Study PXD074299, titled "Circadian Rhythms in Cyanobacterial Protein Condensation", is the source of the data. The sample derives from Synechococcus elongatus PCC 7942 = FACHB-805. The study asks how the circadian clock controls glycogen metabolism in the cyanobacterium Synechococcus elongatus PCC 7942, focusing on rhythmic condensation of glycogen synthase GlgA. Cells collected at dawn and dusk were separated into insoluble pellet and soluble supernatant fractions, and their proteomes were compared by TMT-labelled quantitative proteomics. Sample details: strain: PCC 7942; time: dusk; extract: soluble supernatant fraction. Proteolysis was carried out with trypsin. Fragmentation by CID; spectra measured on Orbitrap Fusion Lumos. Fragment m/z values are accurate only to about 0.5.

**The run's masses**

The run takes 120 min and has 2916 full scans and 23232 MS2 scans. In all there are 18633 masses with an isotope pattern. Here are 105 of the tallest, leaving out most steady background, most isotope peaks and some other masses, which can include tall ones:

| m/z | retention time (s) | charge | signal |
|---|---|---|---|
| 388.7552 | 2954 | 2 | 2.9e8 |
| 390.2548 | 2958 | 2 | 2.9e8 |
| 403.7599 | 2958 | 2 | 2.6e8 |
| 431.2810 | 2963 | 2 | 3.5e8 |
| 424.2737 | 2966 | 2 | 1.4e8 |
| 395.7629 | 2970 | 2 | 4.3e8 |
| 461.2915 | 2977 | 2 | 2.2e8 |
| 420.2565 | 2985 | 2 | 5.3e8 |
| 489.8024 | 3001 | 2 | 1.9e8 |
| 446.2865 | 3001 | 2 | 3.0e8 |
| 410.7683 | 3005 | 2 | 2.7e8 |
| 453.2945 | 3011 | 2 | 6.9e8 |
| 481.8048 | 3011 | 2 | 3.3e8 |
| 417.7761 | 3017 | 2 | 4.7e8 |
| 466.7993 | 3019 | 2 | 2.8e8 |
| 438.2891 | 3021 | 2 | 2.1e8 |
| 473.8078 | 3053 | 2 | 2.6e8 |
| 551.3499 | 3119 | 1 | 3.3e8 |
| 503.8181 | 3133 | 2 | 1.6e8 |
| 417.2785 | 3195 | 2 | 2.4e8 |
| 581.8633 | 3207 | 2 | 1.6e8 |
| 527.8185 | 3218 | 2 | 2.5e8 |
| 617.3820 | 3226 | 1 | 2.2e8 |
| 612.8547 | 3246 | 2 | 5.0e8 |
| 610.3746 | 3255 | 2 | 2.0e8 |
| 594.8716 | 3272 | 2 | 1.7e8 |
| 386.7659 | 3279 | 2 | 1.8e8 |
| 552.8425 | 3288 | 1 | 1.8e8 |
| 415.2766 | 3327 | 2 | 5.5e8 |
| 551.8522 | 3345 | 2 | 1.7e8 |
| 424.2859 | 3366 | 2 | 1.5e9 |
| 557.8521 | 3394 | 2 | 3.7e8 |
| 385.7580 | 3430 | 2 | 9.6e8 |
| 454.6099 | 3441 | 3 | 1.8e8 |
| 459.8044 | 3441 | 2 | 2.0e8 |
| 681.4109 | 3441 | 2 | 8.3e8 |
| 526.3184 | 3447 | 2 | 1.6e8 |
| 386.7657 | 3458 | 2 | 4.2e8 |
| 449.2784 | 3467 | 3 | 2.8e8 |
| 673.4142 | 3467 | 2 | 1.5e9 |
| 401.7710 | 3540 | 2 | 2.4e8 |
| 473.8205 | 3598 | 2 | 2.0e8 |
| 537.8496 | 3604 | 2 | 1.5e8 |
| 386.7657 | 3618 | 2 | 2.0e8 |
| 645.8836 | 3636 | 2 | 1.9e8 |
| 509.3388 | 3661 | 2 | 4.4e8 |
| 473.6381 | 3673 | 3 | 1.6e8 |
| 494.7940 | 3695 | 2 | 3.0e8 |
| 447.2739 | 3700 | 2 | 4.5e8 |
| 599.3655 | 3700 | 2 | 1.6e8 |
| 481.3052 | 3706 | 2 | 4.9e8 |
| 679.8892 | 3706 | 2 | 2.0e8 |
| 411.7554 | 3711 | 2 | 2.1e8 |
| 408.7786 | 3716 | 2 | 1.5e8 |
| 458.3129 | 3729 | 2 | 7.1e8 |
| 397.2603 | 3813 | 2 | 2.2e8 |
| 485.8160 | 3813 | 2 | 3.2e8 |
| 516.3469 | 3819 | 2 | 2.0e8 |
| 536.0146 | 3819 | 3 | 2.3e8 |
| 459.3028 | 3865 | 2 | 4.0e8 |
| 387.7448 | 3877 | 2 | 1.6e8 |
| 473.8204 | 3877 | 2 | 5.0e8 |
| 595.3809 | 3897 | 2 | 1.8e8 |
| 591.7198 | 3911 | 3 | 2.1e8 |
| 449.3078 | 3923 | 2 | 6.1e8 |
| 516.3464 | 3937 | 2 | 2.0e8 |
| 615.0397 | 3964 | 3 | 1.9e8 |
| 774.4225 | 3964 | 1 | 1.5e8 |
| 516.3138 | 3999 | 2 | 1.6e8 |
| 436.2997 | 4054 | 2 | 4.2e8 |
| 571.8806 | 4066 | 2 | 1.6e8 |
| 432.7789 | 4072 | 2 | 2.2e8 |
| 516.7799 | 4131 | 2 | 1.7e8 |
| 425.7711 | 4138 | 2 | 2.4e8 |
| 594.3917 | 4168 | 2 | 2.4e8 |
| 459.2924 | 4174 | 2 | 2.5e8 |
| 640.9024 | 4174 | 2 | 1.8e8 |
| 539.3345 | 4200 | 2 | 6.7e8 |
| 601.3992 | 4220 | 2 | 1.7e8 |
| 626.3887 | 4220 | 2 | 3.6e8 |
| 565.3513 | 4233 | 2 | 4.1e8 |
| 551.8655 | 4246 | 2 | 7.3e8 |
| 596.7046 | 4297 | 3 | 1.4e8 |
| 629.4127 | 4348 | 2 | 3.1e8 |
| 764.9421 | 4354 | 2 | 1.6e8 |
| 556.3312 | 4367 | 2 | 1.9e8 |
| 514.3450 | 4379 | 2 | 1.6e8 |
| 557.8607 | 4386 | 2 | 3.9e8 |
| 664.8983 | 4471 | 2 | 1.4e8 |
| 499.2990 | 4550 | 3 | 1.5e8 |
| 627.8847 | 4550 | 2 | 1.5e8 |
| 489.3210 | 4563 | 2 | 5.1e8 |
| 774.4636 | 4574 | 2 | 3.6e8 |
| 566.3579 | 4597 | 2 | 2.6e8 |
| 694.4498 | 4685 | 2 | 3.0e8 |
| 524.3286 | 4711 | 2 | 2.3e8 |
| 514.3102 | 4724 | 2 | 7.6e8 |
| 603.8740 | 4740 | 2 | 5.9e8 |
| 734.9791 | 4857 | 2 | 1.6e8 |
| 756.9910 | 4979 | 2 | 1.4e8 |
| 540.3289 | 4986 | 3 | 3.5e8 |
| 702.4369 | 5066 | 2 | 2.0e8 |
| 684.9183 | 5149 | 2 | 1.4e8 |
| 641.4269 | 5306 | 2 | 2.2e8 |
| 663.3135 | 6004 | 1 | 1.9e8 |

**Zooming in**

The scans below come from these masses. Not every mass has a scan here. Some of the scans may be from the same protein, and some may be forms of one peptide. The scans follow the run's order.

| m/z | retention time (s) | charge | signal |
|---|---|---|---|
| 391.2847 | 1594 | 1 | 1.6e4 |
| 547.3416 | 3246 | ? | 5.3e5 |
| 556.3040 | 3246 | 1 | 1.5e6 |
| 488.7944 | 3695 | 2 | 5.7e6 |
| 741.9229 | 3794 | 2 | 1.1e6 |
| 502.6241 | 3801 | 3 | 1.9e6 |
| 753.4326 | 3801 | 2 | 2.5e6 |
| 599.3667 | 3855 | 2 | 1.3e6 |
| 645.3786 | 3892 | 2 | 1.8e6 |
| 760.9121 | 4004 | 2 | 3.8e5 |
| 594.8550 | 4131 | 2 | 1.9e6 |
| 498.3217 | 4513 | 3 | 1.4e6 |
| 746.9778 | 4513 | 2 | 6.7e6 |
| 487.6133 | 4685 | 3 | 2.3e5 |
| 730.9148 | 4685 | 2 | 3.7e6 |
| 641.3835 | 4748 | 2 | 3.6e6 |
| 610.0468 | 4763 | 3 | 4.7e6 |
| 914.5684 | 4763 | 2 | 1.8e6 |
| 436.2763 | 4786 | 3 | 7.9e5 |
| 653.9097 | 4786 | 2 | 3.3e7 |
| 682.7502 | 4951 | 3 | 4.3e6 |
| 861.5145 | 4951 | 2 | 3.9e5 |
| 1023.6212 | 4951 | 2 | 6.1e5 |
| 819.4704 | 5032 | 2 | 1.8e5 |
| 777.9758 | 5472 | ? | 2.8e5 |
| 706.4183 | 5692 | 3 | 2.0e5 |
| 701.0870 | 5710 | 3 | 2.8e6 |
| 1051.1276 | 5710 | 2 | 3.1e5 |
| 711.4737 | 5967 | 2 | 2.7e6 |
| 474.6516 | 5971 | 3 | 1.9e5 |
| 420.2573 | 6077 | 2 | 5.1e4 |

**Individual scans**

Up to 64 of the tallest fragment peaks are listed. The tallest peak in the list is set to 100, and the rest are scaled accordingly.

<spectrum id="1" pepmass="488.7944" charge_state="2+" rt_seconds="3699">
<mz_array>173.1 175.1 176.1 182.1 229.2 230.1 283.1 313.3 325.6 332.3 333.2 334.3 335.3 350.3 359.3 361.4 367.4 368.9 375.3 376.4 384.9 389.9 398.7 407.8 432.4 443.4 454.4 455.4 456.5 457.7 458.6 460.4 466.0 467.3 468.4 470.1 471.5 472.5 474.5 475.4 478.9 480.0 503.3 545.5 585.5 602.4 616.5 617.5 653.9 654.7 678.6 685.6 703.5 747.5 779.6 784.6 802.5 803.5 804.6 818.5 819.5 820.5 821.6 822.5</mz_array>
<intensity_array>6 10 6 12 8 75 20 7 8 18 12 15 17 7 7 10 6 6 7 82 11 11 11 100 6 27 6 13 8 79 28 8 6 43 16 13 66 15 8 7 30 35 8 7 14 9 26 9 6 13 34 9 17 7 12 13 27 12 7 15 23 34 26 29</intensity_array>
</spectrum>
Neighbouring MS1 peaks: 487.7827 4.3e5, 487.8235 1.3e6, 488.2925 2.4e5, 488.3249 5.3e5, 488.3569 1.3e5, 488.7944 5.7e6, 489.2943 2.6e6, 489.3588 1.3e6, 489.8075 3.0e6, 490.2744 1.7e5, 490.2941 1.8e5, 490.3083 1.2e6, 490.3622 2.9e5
Peak labels: [(175.1, "y1"), (432.4, "y4"), (503.3, "y5"), (474.5, "b2"), (545.5, "b3"), (703.5, "b5"), (802.5, "b6"), (685.6, "b5-H2O"), (784.6, "b6-H2O"), (361.4, "y3 or b1"), (616.5, "y6 or b4"), (480.0, "prec-H2O²⁺"), (803.5, "b6 13C")]
Sequences that fit:
1. [+229.1629]-MLAASVR (90%)
Protein: Serine/threonine-protein kinase B (Synpcc7942_1294, Q31NP5)

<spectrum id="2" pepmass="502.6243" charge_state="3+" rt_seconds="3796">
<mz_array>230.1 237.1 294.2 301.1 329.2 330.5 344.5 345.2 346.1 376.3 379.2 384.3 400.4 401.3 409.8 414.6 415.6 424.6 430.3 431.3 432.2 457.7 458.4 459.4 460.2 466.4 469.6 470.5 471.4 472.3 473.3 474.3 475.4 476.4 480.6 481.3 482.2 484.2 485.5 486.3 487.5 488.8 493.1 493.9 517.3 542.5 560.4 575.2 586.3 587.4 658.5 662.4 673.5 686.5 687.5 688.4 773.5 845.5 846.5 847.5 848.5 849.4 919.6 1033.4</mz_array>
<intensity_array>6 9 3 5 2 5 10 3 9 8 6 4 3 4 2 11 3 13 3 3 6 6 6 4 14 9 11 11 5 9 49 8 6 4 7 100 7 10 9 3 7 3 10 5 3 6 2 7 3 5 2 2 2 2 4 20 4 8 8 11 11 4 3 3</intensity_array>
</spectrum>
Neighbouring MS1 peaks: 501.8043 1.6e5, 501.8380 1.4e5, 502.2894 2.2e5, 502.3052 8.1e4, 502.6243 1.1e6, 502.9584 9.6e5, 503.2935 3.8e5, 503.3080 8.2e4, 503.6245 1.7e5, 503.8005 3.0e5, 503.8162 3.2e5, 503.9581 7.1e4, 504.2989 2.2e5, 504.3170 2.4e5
Peak labels: [(376.3, "y1"), (473.3, "y2"), (237.1, "y2²⁺"), (587.4, "y3"), (658.5, "y4"), (409.8, "y5²⁺"), (466.4, "y6²⁺"), (329.2, "b1"), (688.4, "b4"), (344.5, "b4²⁺"), (848.5, "b5"), (424.6, "b5²⁺"), (919.6, "b6"), (460.2, "b6²⁺"), (1033.4, "b7"), (474.3, "y2 13C"), (849.4, "b5 13C")]
Sequences that fit:
1. [+229.1629]-VM[+15.9949]VIC[+57.0215]ANPK[+229.1629] (99%)
Protein: Large ribosomal subunit protein bL36 (rpmJ, Q31L27)

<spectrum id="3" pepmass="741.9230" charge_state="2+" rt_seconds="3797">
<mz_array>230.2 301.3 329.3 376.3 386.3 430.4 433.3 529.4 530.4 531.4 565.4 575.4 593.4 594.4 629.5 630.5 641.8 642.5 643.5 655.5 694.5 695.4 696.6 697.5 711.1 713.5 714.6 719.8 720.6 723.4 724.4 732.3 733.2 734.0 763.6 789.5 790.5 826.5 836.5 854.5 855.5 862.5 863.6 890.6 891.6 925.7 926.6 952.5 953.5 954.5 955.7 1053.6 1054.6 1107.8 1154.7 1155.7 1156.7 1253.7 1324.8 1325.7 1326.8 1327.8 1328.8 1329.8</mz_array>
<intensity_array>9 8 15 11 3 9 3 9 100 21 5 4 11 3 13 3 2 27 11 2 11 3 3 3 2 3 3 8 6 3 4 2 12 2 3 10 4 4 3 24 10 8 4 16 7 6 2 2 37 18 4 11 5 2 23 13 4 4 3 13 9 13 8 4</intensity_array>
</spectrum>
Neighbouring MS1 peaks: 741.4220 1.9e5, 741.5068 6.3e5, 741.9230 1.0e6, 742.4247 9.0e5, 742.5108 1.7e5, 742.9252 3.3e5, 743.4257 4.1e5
Peak labels: [(376.3, "y1"), (433.3, "y2"), (530.4, "y3"), (629.5, "y4"), (789.5, "y5"), (890.6, "y6"), (1053.6, "y7"), (1154.7, "y8"), (329.3, "b1"), (430.4, "b2"), (593.4, "b3"), (694.5, "b4"), (854.5, "b5"), (953.5, "b6"), (1107.8, "b8"), (575.4, "b3-H2O"), (836.5, "b5-H2O"), (301.3, "a1"), (565.4, "a3"), (826.5, "a5"), (733.2, "prec-H2O²⁺"), (531.4, "y3 13C"), (594.4, "b3 13C"), (630.5, "y4 13C"), (695.4, "b4 13C"), (790.5, "y5 13C"), (855.5, "b5 13C"), (891.6, "y6 13C"), (954.5, "b6 13C"), (1054.6, "y7 13C"), (1155.7, "y8 13C")]
Sequences that fit:
1. [+229.1629]-VTYTC[+57.0215]VPGK[+229.1629] (99%)
Protein: Chaperone protein dnaK1 (dnaK1, P50020) (or a close relative)

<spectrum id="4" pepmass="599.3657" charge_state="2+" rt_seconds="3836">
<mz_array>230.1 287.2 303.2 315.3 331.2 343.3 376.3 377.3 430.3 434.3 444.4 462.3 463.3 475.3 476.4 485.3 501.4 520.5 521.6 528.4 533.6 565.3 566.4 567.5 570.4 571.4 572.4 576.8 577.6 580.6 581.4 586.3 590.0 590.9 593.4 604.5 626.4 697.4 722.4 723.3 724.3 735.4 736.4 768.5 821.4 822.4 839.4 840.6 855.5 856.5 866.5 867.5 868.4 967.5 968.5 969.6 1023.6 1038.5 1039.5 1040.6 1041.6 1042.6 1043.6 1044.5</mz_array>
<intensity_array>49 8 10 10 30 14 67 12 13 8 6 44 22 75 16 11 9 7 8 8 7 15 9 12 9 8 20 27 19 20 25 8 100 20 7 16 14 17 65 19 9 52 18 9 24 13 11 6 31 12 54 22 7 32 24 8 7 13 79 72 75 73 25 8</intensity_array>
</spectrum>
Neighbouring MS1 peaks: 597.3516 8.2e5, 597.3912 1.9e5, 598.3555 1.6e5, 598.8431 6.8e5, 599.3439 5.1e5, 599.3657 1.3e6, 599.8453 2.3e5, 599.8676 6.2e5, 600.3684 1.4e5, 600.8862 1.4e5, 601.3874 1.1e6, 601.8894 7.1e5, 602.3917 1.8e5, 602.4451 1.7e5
Peak labels: [(376.3, "y1"), (463.3, "y2"), (626.4, "y3"), (697.4, "y4"), (768.5, "y5"), (855.5, "y6"), (343.3, "b1"), (430.3, "b2"), (501.4, "b3"), (572.4, "b4"), (735.4, "b5"), (315.3, "a1"), (377.3, "y1 13C"), (736.4, "b5 13C"), (856.5, "y6 13C")]
Sequences that fit:
1. [+229.1629]-LSAAYSK[+229.1629] (99%)
Protein: Small ribosomal subunit protein bS20 (rpsT, Q31N19)

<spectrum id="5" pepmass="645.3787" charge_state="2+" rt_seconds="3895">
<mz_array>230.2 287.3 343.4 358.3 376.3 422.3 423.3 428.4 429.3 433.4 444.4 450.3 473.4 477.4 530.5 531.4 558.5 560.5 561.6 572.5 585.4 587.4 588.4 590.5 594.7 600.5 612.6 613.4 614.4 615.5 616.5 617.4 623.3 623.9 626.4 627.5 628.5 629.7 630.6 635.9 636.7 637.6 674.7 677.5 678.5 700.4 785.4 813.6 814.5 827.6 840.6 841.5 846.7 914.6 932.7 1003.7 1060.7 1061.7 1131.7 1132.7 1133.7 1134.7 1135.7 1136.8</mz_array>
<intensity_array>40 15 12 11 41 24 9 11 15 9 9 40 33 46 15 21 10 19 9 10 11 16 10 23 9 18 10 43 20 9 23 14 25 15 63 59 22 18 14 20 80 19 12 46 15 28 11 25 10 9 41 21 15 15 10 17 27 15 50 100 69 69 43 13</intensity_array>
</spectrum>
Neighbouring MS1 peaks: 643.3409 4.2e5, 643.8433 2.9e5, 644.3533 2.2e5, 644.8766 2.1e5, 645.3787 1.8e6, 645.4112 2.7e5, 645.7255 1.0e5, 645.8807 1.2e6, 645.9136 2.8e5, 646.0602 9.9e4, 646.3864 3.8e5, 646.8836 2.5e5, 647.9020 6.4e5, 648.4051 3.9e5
Peak labels: [(376.3, "y1"), (477.4, "y2"), (590.5, "y3"), (677.5, "y4"), (840.6, "y5"), (1003.7, "y6"), (287.3, "b1"), (450.3, "b2"), (613.4, "b3"), (700.4, "b4"), (813.6, "b5"), (914.6, "b6"), (358.3, "y1-H2O"), (572.5, "y3-H2O"), (422.3, "a2"), (585.4, "a3"), (636.7, "prec-H2O²⁺"), (614.4, "b3 13C"), (678.5, "y4 13C"), (814.5, "b5 13C"), (841.5, "y5 13C")]
Sequences that fit:
1. [+229.1629]-GYYSITK[+229.1629] (99%)
Protein: Transcriptional regulator AbrB (Synpcc7942_1969, Q31LS0)

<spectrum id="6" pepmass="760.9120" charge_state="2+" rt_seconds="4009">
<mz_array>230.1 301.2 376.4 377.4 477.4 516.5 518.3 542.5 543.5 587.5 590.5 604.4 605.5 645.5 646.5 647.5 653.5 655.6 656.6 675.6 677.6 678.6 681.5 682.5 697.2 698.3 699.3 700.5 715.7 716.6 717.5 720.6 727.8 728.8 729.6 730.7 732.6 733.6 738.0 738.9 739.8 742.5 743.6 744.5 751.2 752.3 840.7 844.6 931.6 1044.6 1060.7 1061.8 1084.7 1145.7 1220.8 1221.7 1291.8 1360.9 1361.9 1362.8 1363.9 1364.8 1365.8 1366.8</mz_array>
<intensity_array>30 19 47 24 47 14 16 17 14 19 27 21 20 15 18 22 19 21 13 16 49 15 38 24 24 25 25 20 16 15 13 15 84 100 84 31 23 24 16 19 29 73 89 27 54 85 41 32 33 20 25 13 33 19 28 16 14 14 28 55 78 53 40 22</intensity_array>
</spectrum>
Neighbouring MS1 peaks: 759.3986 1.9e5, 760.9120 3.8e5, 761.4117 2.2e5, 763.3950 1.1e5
Relative to scan 5, this peptide measures about 231.07 Da heavier. Recurring here: scan 5's y1, y2, y3, y4 and y5. Shifted by that mass: that scan's b1 to 518.3 (b3 here), b2 to 681.5 (b4 here), b3 to 844.6 (b5 here), b4 to 931.6 (b6 here), b5 to 1044.6 (b7 here).
Peak labels: [(376.4, "y1"), (477.4, "y2"), (590.5, "y3"), (677.6, "y4"), (840.7, "y5"), (1060.7, "y7"), (1220.8, "y8"), (301.2, "b1"), (518.3, "b3"), (681.5, "b4"), (844.6, "b5"), (931.6, "b6"), (1044.6, "b7"), (1145.7, "b8"), (653.5, "a4"), (752.3, "prec-H2O²⁺"), (678.6, "y4 13C"), (1061.8, "y7 13C"), (1221.7, "y8 13C")]
Sequences that fit:
1. [+229.1629]-AC[+57.0215]GYYSITK[+229.1629] (99%)
Protein: Transcriptional regulator AbrB (Synpcc7942_1969, Q31LS0)

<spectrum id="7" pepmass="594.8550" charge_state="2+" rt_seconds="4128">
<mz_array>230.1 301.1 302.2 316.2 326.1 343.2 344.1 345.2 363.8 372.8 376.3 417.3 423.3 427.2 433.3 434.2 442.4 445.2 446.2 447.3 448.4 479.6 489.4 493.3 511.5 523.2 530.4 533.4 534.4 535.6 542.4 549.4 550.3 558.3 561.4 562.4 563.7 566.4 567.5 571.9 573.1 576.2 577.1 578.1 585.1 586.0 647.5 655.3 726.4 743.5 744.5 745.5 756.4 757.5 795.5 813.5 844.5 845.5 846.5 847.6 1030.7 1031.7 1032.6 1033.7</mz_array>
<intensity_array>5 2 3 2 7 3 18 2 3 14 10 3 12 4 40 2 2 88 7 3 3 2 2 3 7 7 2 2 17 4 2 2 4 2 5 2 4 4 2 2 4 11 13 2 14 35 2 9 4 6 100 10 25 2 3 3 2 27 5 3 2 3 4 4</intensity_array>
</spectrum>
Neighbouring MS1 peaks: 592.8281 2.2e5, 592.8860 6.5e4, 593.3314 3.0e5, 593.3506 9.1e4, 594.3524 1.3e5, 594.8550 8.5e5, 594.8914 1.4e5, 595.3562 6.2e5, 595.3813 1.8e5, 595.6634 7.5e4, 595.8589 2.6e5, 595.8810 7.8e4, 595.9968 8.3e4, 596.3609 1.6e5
Peak labels: [(376.3, "y1"), (433.3, "y2"), (534.4, "y3"), (647.5, "y4"), (744.5, "y5"), (372.8, "y5²⁺"), (845.5, "y6"), (423.3, "y6²⁺"), (344.1, "b3"), (445.2, "b4"), (655.3, "b6"), (756.4, "b7"), (813.5, "b8"), (726.4, "y5-H2O"), (326.1, "b3-H2O"), (427.2, "b4-H2O"), (795.5, "b8-H2O"), (316.2, "a3"), (586.0, "prec-H2O²⁺"), (434.2, "y2 13C"), (446.2, "b4 13C"), (745.5, "y5 13C"), (757.5, "b7 13C"), (846.5, "y6 13C")]
Sequences that fit:
1. [+42.0106]-TSITPLTGK[+229.1629] (99%)
Protein: Transcriptional regulator AbrB (Synpcc7942_1969, Q31LS0)

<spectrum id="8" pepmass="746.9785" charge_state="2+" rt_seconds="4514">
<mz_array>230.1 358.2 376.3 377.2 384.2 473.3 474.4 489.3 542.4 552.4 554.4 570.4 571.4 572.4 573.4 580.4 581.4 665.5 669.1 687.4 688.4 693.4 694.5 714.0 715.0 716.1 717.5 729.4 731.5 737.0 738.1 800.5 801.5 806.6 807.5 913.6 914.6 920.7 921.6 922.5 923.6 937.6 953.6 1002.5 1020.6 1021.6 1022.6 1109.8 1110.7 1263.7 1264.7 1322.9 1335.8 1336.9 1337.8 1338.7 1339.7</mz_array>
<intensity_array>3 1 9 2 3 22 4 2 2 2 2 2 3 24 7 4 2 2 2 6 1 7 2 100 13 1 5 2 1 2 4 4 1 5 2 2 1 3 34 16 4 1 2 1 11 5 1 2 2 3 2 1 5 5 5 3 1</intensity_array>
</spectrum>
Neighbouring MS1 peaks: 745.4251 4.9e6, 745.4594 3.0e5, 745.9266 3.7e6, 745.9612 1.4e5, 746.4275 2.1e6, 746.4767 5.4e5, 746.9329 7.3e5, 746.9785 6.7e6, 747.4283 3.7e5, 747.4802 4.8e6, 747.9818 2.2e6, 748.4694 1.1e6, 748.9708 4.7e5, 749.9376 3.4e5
Peak labels: [(376.3, "y1"), (473.3, "y2"), (572.4, "y3"), (687.4, "y4"), (800.5, "y5"), (913.6, "y6"), (1109.8, "y8"), (384.2, "b2"), (580.4, "b4"), (693.4, "b5"), (806.6, "b6"), (921.6, "b7"), (1020.6, "b8"), (554.4, "y3-H2O"), (552.4, "a4"), (738.1, "prec-H2O²⁺"), (377.2, "y1 13C"), (474.4, "y2 13C"), (573.4, "y3 13C"), (581.4, "b4 13C"), (688.4, "y4 13C"), (694.5, "b5 13C"), (801.5, "y5 13C"), (807.5, "b6 13C"), (914.6, "y6 13C"), (922.5, "b7 13C"), (1021.6, "b8 13C")]
Sequences that fit:
1. [+229.1629]-PGPVLIDVPK[+229.1629] (99%)
Protein: Acetolactate synthase (Synpcc7942_0139, Q31RZ8)

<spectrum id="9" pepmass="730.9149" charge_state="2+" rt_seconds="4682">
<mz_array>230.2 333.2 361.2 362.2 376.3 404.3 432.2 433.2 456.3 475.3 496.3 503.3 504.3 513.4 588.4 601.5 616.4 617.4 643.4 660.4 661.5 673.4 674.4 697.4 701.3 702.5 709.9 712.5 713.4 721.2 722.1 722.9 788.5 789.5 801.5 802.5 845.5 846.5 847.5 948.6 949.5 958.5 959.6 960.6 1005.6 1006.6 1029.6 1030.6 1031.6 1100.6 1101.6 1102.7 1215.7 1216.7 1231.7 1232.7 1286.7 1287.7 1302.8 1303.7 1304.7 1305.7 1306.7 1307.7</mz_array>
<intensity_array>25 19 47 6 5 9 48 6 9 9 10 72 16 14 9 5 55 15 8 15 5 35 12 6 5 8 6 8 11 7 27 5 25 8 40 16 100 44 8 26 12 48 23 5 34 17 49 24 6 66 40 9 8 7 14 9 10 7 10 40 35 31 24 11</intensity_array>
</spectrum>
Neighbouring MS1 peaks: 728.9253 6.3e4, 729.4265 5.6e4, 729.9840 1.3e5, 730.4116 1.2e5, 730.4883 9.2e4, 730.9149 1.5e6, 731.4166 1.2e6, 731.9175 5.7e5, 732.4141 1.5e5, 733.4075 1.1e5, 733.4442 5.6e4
Peak labels: [(456.3, "y4"), (513.4, "y5"), (660.4, "y6"), (788.5, "y8"), (845.5, "y9"), (958.5, "y10"), (1029.6, "y11"), (1100.6, "y12"), (361.2, "b1"), (432.2, "b2"), (503.3, "b3"), (616.4, "b4"), (673.4, "b5"), (801.5, "b7"), (948.6, "b8"), (1005.6, "b9"), (1215.7, "b11"), (1286.7, "b12"), (496.3, "y5-NH3"), (643.4, "y6-NH3"), (712.5, "b6-H2O"), (333.2, "a1"), (404.3, "a2"), (475.3, "a3"), (588.4, "a4"), (702.5, "a6"), (713.4, "y7-H2O or b6-NH3"), (722.1, "prec-H2O²⁺"), (362.2, "b1 13C"), (433.2, "b2 13C"), (504.3, "b3 13C"), (617.4, "b4 13C"), (661.5, "y6 13C"), (674.4, "b5 13C"), (789.5, "y8 13C"), (802.5, "b7 13C"), (846.5, "y9 13C"), (949.5, "b8 13C"), (959.6, "y10 13C"), (1006.6, "b9 13C"), (1030.6, "y11 13C"), (1101.6, "y12 13C"), (1216.7, "b11 13C"), (1287.7, "b12 13C")]
Sequences that fit:
1. [+229.1629]-MAALGGAFGPIAR (99%)
Protein: Carotene isomerase (Synpcc7942_1723, Q31MG6)

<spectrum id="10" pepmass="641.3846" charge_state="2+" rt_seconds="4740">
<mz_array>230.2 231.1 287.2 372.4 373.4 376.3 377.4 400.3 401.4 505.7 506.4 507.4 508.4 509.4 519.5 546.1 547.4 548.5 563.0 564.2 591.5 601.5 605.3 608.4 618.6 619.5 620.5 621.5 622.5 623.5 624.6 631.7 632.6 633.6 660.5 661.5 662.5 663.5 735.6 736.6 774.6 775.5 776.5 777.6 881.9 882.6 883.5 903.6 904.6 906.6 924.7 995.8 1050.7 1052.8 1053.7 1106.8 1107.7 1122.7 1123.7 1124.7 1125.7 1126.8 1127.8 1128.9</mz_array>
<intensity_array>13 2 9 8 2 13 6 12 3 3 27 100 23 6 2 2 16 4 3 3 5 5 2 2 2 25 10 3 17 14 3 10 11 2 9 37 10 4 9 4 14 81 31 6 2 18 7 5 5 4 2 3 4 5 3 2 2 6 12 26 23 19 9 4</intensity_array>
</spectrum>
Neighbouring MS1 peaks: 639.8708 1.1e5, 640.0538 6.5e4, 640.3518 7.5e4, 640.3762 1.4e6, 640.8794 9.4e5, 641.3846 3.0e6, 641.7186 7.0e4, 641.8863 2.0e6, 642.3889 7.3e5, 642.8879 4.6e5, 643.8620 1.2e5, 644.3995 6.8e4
Peak labels: [(376.3, "y1"), (507.4, "y2"), (622.5, "y3"), (735.6, "y4"), (882.6, "y5"), (995.8, "y6"), (287.2, "b1"), (400.3, "b2"), (547.4, "b3"), (660.5, "b4"), (775.5, "b5"), (906.6, "b6"), (605.3, "y3-NH3"), (372.4, "a2"), (519.5, "a3"), (632.6, "prec-H2O²⁺"), (401.4, "b2 13C"), (508.4, "y2 13C"), (548.5, "b3 13C"), (736.6, "y4 13C"), (776.5, "b5 13C"), (883.5, "y5 13C")]
Sequences that fit:
1. [+229.1629]-GIFIDMK[+229.1629] (99%)
Protein: Elongation factor 4 (lepA, Q31R08)

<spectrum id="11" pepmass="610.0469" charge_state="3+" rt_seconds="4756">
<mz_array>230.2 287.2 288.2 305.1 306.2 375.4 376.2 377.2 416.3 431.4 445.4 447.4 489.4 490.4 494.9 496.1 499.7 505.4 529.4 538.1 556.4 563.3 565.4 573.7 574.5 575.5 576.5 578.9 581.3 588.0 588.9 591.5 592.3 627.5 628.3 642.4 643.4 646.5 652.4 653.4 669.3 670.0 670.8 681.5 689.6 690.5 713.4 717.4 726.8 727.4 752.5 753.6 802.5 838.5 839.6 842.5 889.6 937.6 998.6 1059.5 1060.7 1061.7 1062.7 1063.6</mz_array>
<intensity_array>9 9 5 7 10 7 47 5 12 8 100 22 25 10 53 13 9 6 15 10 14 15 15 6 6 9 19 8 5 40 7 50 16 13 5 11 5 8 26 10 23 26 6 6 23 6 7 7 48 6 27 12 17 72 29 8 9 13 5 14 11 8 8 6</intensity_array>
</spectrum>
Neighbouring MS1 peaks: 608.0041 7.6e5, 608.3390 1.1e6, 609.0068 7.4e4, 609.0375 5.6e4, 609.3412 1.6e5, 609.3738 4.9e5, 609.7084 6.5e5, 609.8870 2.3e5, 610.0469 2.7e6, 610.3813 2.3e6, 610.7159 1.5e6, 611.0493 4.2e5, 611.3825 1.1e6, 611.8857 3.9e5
Peak labels: [(376.2, "y1"), (447.4, "y2"), (575.5, "y3"), (646.5, "y4"), (717.4, "y5"), (416.3, "b2"), (713.4, "b5"), (998.6, "b8"), (499.7, "b8²⁺"), (556.4, "b9²⁺"), (627.5, "b11²⁺"), (726.8, "b13²⁺"), (377.2, "y1 13C")]
Sequences that fit:
1. [+229.1629]-VSPSLTLAIAAQAK[+229.1629] (90%)
Protein: Aminotransferase (Synpcc7942_2545, Q31K44)

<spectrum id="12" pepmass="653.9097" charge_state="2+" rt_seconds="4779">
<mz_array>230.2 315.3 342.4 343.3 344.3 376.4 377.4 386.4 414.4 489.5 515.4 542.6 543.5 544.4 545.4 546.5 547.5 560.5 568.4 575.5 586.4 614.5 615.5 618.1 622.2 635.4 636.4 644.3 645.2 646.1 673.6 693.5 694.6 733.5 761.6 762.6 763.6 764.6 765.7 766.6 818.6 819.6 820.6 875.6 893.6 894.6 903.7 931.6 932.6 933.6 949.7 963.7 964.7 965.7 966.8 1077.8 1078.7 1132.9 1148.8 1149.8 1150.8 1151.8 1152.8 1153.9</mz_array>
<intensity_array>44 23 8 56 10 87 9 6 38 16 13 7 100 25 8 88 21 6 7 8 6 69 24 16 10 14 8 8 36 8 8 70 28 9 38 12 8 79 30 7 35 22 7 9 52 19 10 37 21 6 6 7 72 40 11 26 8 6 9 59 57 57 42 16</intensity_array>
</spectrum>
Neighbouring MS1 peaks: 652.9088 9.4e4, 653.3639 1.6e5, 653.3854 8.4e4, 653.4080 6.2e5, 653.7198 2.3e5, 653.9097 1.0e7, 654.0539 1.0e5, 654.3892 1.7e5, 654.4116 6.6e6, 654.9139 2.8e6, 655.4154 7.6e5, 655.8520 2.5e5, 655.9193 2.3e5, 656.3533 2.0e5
Peak labels: [(376.4, "y1"), (489.5, "y2"), (546.5, "y3"), (693.5, "y4"), (764.6, "y5"), (893.6, "y6"), (964.7, "y7"), (343.3, "b1"), (414.4, "b2"), (543.5, "b3"), (614.5, "b4"), (761.6, "b5"), (818.6, "b6"), (931.6, "b7"), (875.6, "y6-H2O"), (315.3, "a1"), (386.4, "a2"), (515.4, "a3"), (586.4, "a4"), (733.5, "a5"), (645.2, "prec-H2O²⁺"), (377.4, "y1 13C"), (544.4, "b3 13C"), (547.5, "y3 13C"), (615.5, "b4 13C"), (694.6, "y4 13C"), (762.6, "b5 13C"), (765.7, "y5 13C"), (819.6, "b6 13C"), (894.6, "y6 13C"), (932.6, "b7 13C"), (965.7, "y7 13C")]
Sequences that fit:
1. [+229.1629]-LAEAFGIK[+229.1629] (99%)
Protein: Acetolactate synthase (Synpcc7942_0139, Q31RZ8)

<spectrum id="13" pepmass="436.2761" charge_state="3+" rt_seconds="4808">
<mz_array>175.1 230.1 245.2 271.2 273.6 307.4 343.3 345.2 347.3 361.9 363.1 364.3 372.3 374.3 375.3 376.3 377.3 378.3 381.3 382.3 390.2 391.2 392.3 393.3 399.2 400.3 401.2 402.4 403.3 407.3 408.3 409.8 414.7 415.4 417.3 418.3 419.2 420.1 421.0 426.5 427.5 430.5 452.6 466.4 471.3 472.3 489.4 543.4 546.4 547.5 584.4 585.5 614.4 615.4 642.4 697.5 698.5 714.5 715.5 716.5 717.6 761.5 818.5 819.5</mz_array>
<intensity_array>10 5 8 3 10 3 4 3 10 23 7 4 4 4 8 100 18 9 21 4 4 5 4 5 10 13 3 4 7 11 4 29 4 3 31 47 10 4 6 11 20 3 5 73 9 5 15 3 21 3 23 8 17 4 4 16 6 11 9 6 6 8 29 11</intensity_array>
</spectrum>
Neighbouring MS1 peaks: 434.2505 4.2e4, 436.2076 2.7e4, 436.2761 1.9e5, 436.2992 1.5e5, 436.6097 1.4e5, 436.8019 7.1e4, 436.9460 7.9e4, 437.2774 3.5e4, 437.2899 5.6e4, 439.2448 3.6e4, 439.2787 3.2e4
The same neutral mass as scan 12, at another charge and at about the same time. The peaks in common include that scan's b1, b3, b4, b5, b6, y1, y2 and y3.
Peak labels: [(376.3, "y1"), (489.4, "y2"), (245.2, "y2²⁺"), (546.4, "y3"), (347.3, "y4²⁺"), (343.3, "b1"), (543.4, "b3"), (614.4, "b4"), (761.5, "b5"), (381.3, "b5²⁺"), (818.5, "b6"), (409.8, "b6²⁺"), (466.4, "b7²⁺"), (471.3, "y2-H2O"), (377.3, "y1 13C"), (547.5, "y3 13C"), (615.4, "b4 13C"), (819.5, "b6 13C")]
Sequences that fit:
1. [+229.1629]-LAEAFGIK[+229.1629] (99%)
Protein: Acetolactate synthase (Synpcc7942_0139, Q31RZ8)

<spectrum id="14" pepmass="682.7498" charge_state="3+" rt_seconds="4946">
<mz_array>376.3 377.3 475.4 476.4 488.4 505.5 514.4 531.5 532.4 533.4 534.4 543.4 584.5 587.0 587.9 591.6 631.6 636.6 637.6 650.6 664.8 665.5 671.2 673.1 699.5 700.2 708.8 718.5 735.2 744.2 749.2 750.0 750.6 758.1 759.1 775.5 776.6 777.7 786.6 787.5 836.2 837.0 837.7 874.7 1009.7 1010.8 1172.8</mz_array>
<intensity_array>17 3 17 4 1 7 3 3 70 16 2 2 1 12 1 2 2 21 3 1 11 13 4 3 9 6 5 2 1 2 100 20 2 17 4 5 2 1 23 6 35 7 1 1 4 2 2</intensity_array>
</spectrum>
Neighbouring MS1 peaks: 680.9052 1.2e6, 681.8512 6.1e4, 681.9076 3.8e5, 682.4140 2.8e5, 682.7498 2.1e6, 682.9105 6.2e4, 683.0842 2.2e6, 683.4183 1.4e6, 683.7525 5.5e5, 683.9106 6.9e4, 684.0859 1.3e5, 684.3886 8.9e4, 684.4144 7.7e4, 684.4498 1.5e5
Peak labels: [(376.3, "y1"), (475.4, "y2"), (532.4, "y3"), (718.5, "y5"), (775.5, "y6"), (874.7, "y7"), (543.4, "b3"), (1009.7, "b7"), (505.5, "b7²⁺"), (1172.8, "b8"), (587.0, "b8²⁺"), (636.6, "b9²⁺"), (664.8, "b10²⁺"), (758.1, "b12²⁺"), (786.6, "b13²⁺"), (836.2, "b14²⁺"), (514.4, "y3-H2O"), (699.5, "b11-H2O²⁺"), (749.2, "b12-H2O²⁺"), (377.3, "y1 13C"), (476.4, "y2 13C"), (533.4, "y3 13C"), (776.6, "y6 13C"), (1010.8, "b7 13C")]
Sequences that fit:
1. [+229.1629]-LSLPQQIYVGSVGVK[+229.1629] (99%)
Protein: inositol-phosphate phosphatase (Synpcc7942_0173, Q31RW4)

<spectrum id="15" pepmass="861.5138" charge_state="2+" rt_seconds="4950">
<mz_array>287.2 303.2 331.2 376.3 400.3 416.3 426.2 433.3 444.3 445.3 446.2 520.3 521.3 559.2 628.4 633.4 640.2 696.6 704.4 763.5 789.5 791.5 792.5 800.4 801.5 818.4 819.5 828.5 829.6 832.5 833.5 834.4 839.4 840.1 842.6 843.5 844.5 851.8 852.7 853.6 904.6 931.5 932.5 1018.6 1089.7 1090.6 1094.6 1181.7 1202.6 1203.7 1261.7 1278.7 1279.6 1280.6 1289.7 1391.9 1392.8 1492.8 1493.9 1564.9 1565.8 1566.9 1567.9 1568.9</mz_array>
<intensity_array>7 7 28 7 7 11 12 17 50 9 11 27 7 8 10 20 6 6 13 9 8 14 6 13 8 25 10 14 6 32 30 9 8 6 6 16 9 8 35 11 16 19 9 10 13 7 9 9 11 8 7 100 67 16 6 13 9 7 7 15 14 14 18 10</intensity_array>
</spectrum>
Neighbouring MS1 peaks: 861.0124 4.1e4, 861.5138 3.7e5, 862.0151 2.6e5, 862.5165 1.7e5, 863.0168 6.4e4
Peak labels: [(376.3, "y1"), (433.3, "y2"), (520.3, "y3"), (633.4, "y4"), (704.4, "y5"), (818.4, "y6"), (931.5, "y7"), (1094.6, "y8"), (1181.7, "y9"), (1278.7, "y10"), (640.2, "y10²⁺"), (1391.9, "y11"), (696.6, "y11²⁺"), (331.2, "b1"), (444.3, "b2"), (628.4, "b4"), (791.5, "b5"), (904.6, "b6"), (1018.6, "b7"), (1089.7, "b8"), (1202.6, "b9"), (1289.7, "b10"), (800.4, "y6-H2O"), (426.2, "b2-H2O"), (303.2, "a1"), (763.5, "a5"), (416.3, "a2 or y2-NH3"), (852.7, "prec-H2O²⁺"), (445.3, "b2 13C"), (521.3, "y3 13C"), (792.5, "b5 13C"), (801.5, "y6-H2O 13C"), (819.5, "y6 13C"), (932.5, "y7 13C"), (1090.6, "b8 13C"), (1203.7, "b9 13C"), (1279.6, "y10 13C"), (1392.8, "y11 13C")]
Sequences that fit:
1. [+229.1629]-TLPSYLNALSGK[+229.1629] (99%)
Protein: Protein translocase subunit SecA (secA, Q55357)

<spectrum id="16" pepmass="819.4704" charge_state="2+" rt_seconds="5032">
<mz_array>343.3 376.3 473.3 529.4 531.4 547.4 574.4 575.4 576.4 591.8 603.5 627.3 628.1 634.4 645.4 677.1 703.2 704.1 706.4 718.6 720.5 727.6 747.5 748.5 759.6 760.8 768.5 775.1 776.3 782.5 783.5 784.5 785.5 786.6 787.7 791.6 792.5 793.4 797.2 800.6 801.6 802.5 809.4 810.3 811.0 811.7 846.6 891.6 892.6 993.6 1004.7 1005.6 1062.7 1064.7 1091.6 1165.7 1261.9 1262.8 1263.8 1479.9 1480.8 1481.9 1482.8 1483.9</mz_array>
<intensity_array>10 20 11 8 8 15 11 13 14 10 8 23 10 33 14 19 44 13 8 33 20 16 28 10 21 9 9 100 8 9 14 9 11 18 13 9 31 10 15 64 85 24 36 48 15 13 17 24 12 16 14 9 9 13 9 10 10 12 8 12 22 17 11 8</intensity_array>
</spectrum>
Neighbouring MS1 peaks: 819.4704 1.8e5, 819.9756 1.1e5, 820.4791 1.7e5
Peak labels: [(376.3, "y1"), (547.4, "y3"), (634.4, "y4"), (747.5, "y5"), (846.6, "y6"), (993.6, "y7"), (1064.7, "y8"), (1165.7, "y9"), (473.3, "b2"), (574.4, "b3"), (645.4, "b4"), (792.5, "b5"), (891.6, "b6"), (1004.7, "b7"), (1091.6, "b8"), (1262.8, "b10"), (529.4, "y3-H2O"), (627.3, "b4-H2O"), (810.3, "prec-H2O²⁺"), (748.5, "y5 13C"), (793.4, "b5 13C"), (892.6, "b6 13C"), (1005.6, "b7 13C"), (1263.8, "b10 13C")]
Sequences that fit:
1. [+229.1629]-GWTAFVLSGNK[+229.1629] (99%)
Protein: N6-adenine-specific DNA methylase-like (Synpcc7942_1263, Q31NS6)

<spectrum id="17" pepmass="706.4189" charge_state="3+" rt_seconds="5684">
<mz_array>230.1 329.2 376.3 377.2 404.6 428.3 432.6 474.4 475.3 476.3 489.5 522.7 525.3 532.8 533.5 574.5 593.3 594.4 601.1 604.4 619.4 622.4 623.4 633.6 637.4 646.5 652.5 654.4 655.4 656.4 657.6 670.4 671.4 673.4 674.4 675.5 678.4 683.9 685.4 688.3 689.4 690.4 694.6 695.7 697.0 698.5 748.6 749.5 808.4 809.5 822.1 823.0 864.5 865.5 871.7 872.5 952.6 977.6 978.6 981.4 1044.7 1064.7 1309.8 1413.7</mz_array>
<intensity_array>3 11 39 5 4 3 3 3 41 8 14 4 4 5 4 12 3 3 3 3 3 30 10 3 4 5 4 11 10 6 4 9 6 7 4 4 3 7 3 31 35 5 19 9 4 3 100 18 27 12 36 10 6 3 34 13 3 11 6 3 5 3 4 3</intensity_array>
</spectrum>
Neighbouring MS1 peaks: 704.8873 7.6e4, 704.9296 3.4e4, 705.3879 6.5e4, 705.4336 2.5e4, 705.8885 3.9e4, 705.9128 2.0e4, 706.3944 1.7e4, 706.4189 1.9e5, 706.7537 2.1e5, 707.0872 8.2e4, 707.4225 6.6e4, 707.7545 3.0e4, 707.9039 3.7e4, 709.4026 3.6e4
Peak labels: nothing assigned
Sequences that fit: none found

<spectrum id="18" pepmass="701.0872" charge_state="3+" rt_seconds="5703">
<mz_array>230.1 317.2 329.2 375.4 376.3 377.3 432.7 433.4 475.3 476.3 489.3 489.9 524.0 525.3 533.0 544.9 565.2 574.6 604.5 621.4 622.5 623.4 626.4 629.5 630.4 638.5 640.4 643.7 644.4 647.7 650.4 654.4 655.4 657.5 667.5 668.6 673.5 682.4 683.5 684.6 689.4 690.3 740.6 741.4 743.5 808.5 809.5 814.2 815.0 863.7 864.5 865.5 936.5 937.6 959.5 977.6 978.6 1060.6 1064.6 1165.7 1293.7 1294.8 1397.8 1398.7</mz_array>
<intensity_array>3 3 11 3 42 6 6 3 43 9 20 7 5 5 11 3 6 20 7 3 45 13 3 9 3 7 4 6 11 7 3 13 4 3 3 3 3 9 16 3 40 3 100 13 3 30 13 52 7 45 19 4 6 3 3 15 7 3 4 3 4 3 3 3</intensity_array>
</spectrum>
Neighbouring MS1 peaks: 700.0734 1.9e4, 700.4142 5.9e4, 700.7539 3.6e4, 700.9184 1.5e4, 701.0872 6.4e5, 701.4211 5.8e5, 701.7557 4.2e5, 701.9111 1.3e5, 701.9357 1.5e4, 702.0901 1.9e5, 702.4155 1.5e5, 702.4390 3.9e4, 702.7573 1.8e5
Peak labels: [(376.3, "y1"), (475.3, "y2"), (622.5, "y3"), (808.5, "y4"), (936.5, "y5"), (329.2, "b1"), (525.3, "b3"), (654.4, "b4"), (977.6, "b7"), (489.3, "b7²⁺"), (1064.6, "b8"), (533.0, "b8²⁺"), (1165.7, "b9"), (1293.7, "b10"), (740.6, "b11²⁺"), (814.2, "b12²⁺"), (863.7, "b13²⁺"), (604.5, "y3-H2O"), (524.0, "b8-H2O²⁺"), (574.6, "b9-H2O²⁺"), (638.5, "b10-H2O²⁺"), (626.4, "a4"), (377.3, "y1 13C"), (476.3, "y2 13C"), (623.4, "y3 13C"), (655.4, "b4 13C"), (809.5, "y4 13C"), (937.6, "y5 13C"), (978.6, "b7 13C"), (1294.8, "b10 13C")]
Sequences that fit:
1. [+229.1629]-VPVEPLLSTQWFVK[+229.1629] (99%)
Protein: Valine--tRNA ligase (valS, Q5N3J4)

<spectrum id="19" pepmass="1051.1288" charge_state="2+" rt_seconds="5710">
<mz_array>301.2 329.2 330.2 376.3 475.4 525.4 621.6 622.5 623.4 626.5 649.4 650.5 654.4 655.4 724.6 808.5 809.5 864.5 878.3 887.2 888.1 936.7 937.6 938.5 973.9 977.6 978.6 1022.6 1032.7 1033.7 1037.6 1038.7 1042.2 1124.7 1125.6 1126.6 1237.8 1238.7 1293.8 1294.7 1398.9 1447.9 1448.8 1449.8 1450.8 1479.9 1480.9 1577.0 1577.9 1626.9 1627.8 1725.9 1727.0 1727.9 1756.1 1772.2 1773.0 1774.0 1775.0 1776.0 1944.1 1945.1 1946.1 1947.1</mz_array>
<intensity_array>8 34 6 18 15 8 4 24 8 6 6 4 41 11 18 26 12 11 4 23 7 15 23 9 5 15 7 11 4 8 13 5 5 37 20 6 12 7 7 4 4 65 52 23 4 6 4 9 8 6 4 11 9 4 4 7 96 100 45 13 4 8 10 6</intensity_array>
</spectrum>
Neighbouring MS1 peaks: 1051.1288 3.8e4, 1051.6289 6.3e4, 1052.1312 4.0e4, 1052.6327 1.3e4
Same neutral mass as scan 18, at another charge and at about the same time. Shared peaks include that scan's b4, b7, b10, y1, y2, y3, y4 and y5.
Peak labels: [(376.3, "y1"), (475.4, "y2"), (622.5, "y3"), (808.5, "y4"), (936.7, "y5"), (1037.6, "y6"), (1124.7, "y7"), (1237.8, "y8"), (1447.9, "y10"), (724.6, "y10²⁺"), (1577.0, "y11"), (1773.0, "y13"), (887.2, "y13²⁺"), (329.2, "b1"), (525.4, "b3"), (654.4, "b4"), (864.5, "b6"), (977.6, "b7"), (1293.8, "b10"), (1479.9, "b11"), (1626.9, "b12"), (1725.9, "b13"), (1756.1, "y13-NH3"), (301.2, "a1"), (626.5, "a4"), (1042.2, "prec-H2O²⁺"), (623.4, "y3 13C"), (655.4, "b4 13C"), (809.5, "y4 13C"), (978.6, "b7 13C"), (1038.7, "y6 13C"), (1125.6, "y7 13C"), (1238.7, "y8 13C"), (1294.7, "b10 13C"), (1448.8, "y10 13C"), (1480.9, "b11 13C"), (1577.9, "y11 13C"), (1627.8, "b12 13C"), (1727.0, "b13 13C"), (1774.0, "y13 13C")]
Sequences that fit:
1. [+229.1629]-VPVEPLLSTQWFVK[+229.1629] (99%)
Protein: Valine--tRNA ligase (valS, Q5N3J4)

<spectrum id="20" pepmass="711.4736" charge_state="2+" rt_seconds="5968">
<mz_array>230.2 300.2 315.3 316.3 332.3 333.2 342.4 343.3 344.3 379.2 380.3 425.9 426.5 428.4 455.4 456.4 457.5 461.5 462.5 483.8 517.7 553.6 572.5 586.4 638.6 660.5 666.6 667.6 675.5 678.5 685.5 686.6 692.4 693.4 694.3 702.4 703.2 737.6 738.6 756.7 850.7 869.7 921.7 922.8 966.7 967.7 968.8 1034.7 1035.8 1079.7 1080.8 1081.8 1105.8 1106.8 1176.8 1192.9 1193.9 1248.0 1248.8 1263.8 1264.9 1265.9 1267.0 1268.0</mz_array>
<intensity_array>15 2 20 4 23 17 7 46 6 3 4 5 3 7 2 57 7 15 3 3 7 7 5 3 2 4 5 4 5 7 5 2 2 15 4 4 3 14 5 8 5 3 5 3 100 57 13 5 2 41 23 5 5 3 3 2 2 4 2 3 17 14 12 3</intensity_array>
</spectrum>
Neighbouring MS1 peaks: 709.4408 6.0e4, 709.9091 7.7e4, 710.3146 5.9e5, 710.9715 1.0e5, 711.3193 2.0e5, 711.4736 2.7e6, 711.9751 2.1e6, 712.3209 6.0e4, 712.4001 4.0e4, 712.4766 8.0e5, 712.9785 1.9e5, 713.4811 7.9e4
Peak labels: [(572.5, "y6"), (685.5, "y7"), (756.7, "y8"), (869.7, "y9"), (966.7, "y10"), (483.8, "y10²⁺"), (1079.7, "y11"), (343.3, "b1"), (456.4, "b2"), (666.6, "b4"), (737.6, "b5"), (850.7, "b6"), (921.7, "b7"), (1034.7, "b8"), (1105.8, "b9"), (1176.8, "b10"), (1248.0, "b11"), (300.2, "y3-NH3"), (315.3, "a1"), (428.4, "a2"), (638.6, "a4"), (457.5, "b2 13C"), (686.6, "y7 13C"), (738.6, "b5 13C"), (922.8, "b7 13C"), (967.7, "y10 13C"), (1035.8, "b8 13C"), (1080.8, "y11 13C"), (1106.8, "b9 13C"), (1248.8, "b11 13C")]
Sequences that fit:
1. [+229.1629]-ILPLAIALAAAR (99%)
Protein: Phosphoribosylglycinamide formyltransferase (purN, Q31PN1)

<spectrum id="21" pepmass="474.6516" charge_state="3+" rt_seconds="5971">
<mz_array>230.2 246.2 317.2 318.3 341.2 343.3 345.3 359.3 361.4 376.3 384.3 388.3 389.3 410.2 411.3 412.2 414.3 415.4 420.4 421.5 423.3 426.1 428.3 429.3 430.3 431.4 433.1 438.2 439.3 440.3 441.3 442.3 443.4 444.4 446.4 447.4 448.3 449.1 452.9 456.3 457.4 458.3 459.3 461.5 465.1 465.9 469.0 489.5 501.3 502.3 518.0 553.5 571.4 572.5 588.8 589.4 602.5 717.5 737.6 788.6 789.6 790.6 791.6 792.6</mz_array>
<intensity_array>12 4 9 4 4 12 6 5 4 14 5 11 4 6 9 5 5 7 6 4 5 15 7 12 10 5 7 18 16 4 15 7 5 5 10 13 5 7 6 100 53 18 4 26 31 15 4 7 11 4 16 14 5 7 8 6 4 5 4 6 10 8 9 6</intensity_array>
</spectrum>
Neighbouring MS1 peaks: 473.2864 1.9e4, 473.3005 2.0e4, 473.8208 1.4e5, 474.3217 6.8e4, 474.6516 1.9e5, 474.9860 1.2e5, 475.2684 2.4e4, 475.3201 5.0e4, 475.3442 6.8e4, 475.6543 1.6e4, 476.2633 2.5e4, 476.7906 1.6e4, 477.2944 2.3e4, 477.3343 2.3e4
Peak labels: [(246.2, "y2"), (317.2, "y3"), (388.3, "y4"), (501.3, "y5"), (456.3, "b2"), (553.5, "b3"), (737.6, "b5"), (426.1, "b6²⁺"), (461.5, "b7²⁺"), (518.0, "b8²⁺"), (588.8, "b10²⁺"), (343.3, "b1 or y7²⁺"), (389.3, "y4 13C"), (502.3, "y5 13C")]
Sequences that fit:
1. [+229.1629]-ILPLAIALAAAR (99%)
Protein: Phosphoribosylglycinamide formyltransferase (purN, Q31PN1)

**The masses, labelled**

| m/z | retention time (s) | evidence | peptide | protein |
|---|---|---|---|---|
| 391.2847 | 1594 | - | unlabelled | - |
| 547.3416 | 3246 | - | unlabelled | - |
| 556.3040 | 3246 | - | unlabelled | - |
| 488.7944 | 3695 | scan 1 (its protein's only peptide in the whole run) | [+229.1629]-MLAASVR | Serine/threonine-protein kinase B (Q31NP5) (rests on one peptide) |
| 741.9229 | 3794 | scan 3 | [+229.1629]-VTYTC[+57.0215]VPGK[+229.1629] | dnaK1 (or a close relative) |
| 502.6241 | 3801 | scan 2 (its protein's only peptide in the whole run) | [+229.1629]-VM[+15.9949]VIC[+57.0215]ANPK[+229.1629] | rpmJ (rests on one peptide) |
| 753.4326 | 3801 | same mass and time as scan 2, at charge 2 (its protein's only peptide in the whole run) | [+229.1629]-VM[+15.9949]VIC[+57.0215]ANPK[+229.1629] | rpmJ (rests on one peptide) |
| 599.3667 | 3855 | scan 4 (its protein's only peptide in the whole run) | [+229.1629]-LSAAYSK[+229.1629] | rpsT (rests on one peptide) |
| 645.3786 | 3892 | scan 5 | [+229.1629]-GYYSITK[+229.1629] | Transcriptional regulator AbrB (Q31LS0) |
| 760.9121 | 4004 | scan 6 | [+229.1629]-AC[+57.0215]GYYSITK[+229.1629] | Transcriptional regulator AbrB (Q31LS0) |
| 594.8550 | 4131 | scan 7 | [+42.0106]-TSITPLTGK[+229.1629] | Transcriptional regulator AbrB (Q31LS0) |
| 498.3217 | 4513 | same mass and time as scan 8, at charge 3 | [+229.1629]-PGPVLIDVPK[+229.1629] | Acetolactate synthase (Q31RZ8) |
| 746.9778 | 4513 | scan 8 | [+229.1629]-PGPVLIDVPK[+229.1629] | Acetolactate synthase (Q31RZ8) |
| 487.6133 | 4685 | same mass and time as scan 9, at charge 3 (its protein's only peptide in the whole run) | [+229.1629]-MAALGGAFGPIAR | Carotene isomerase (Q31MG6) (rests on one peptide) |
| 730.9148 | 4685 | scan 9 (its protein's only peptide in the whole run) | [+229.1629]-MAALGGAFGPIAR | Carotene isomerase (Q31MG6) (rests on one peptide) |
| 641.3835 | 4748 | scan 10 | [+229.1629]-GIFIDMK[+229.1629] | lepA |
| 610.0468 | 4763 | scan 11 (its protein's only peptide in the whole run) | [+229.1629]-VSPSLTLAIAAQAK[+229.1629] | Aminotransferase (Q31K44) (rests on one peptide) |
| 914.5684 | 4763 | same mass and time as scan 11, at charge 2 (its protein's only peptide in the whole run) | [+229.1629]-VSPSLTLAIAAQAK[+229.1629] | Aminotransferase (Q31K44) (rests on one peptide) |
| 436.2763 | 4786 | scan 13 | [+229.1629]-LAEAFGIK[+229.1629] | Acetolactate synthase (Q31RZ8) |
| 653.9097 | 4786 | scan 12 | [+229.1629]-LAEAFGIK[+229.1629] | Acetolactate synthase (Q31RZ8) |
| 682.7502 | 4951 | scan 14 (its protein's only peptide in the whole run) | [+229.1629]-LSLPQQIYVGSVGVK[+229.1629] | inositol-phosphate phosphatase (Q31RW4) (rests on one peptide) |
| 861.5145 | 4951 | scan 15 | [+229.1629]-TLPSYLNALSGK[+229.1629] | secA |
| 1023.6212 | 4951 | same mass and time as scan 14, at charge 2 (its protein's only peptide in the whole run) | [+229.1629]-LSLPQQIYVGSVGVK[+229.1629] | inositol-phosphate phosphatase (Q31RW4) (rests on one peptide) |
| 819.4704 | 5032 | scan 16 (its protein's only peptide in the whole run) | [+229.1629]-GWTAFVLSGNK[+229.1629] | N6-adenine-specific DNA methylase-like (Q31NS6) (rests on one peptide) |
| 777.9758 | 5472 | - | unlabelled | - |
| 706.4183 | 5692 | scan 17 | unlabelled | - |
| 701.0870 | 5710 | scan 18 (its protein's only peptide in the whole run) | [+229.1629]-VPVEPLLSTQWFVK[+229.1629] | valS (rests on one peptide) |
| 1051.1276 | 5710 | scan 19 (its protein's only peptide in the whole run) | [+229.1629]-VPVEPLLSTQWFVK[+229.1629] | valS (rests on one peptide) |
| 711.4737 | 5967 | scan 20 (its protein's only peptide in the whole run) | [+229.1629]-ILPLAIALAAAR | purN (rests on one peptide) |
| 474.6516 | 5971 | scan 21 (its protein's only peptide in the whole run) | [+229.1629]-ILPLAIALAAAR | purN (rests on one peptide) |
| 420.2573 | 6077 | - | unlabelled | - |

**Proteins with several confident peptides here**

- Scans 5, 6 and 7: 3 peptides of Transcriptional regulator AbrB (Synpcc7942_1969, Q31LS0). These scans cover residues 2-10 and 30-38 of its 125 residues.
- Scans 8, 12 and 13: 2 peptides of Acetolactate synthase (Synpcc7942_0139, Q31RZ8). These scans cover residues 165-174 and 517-524 of its 612 residues.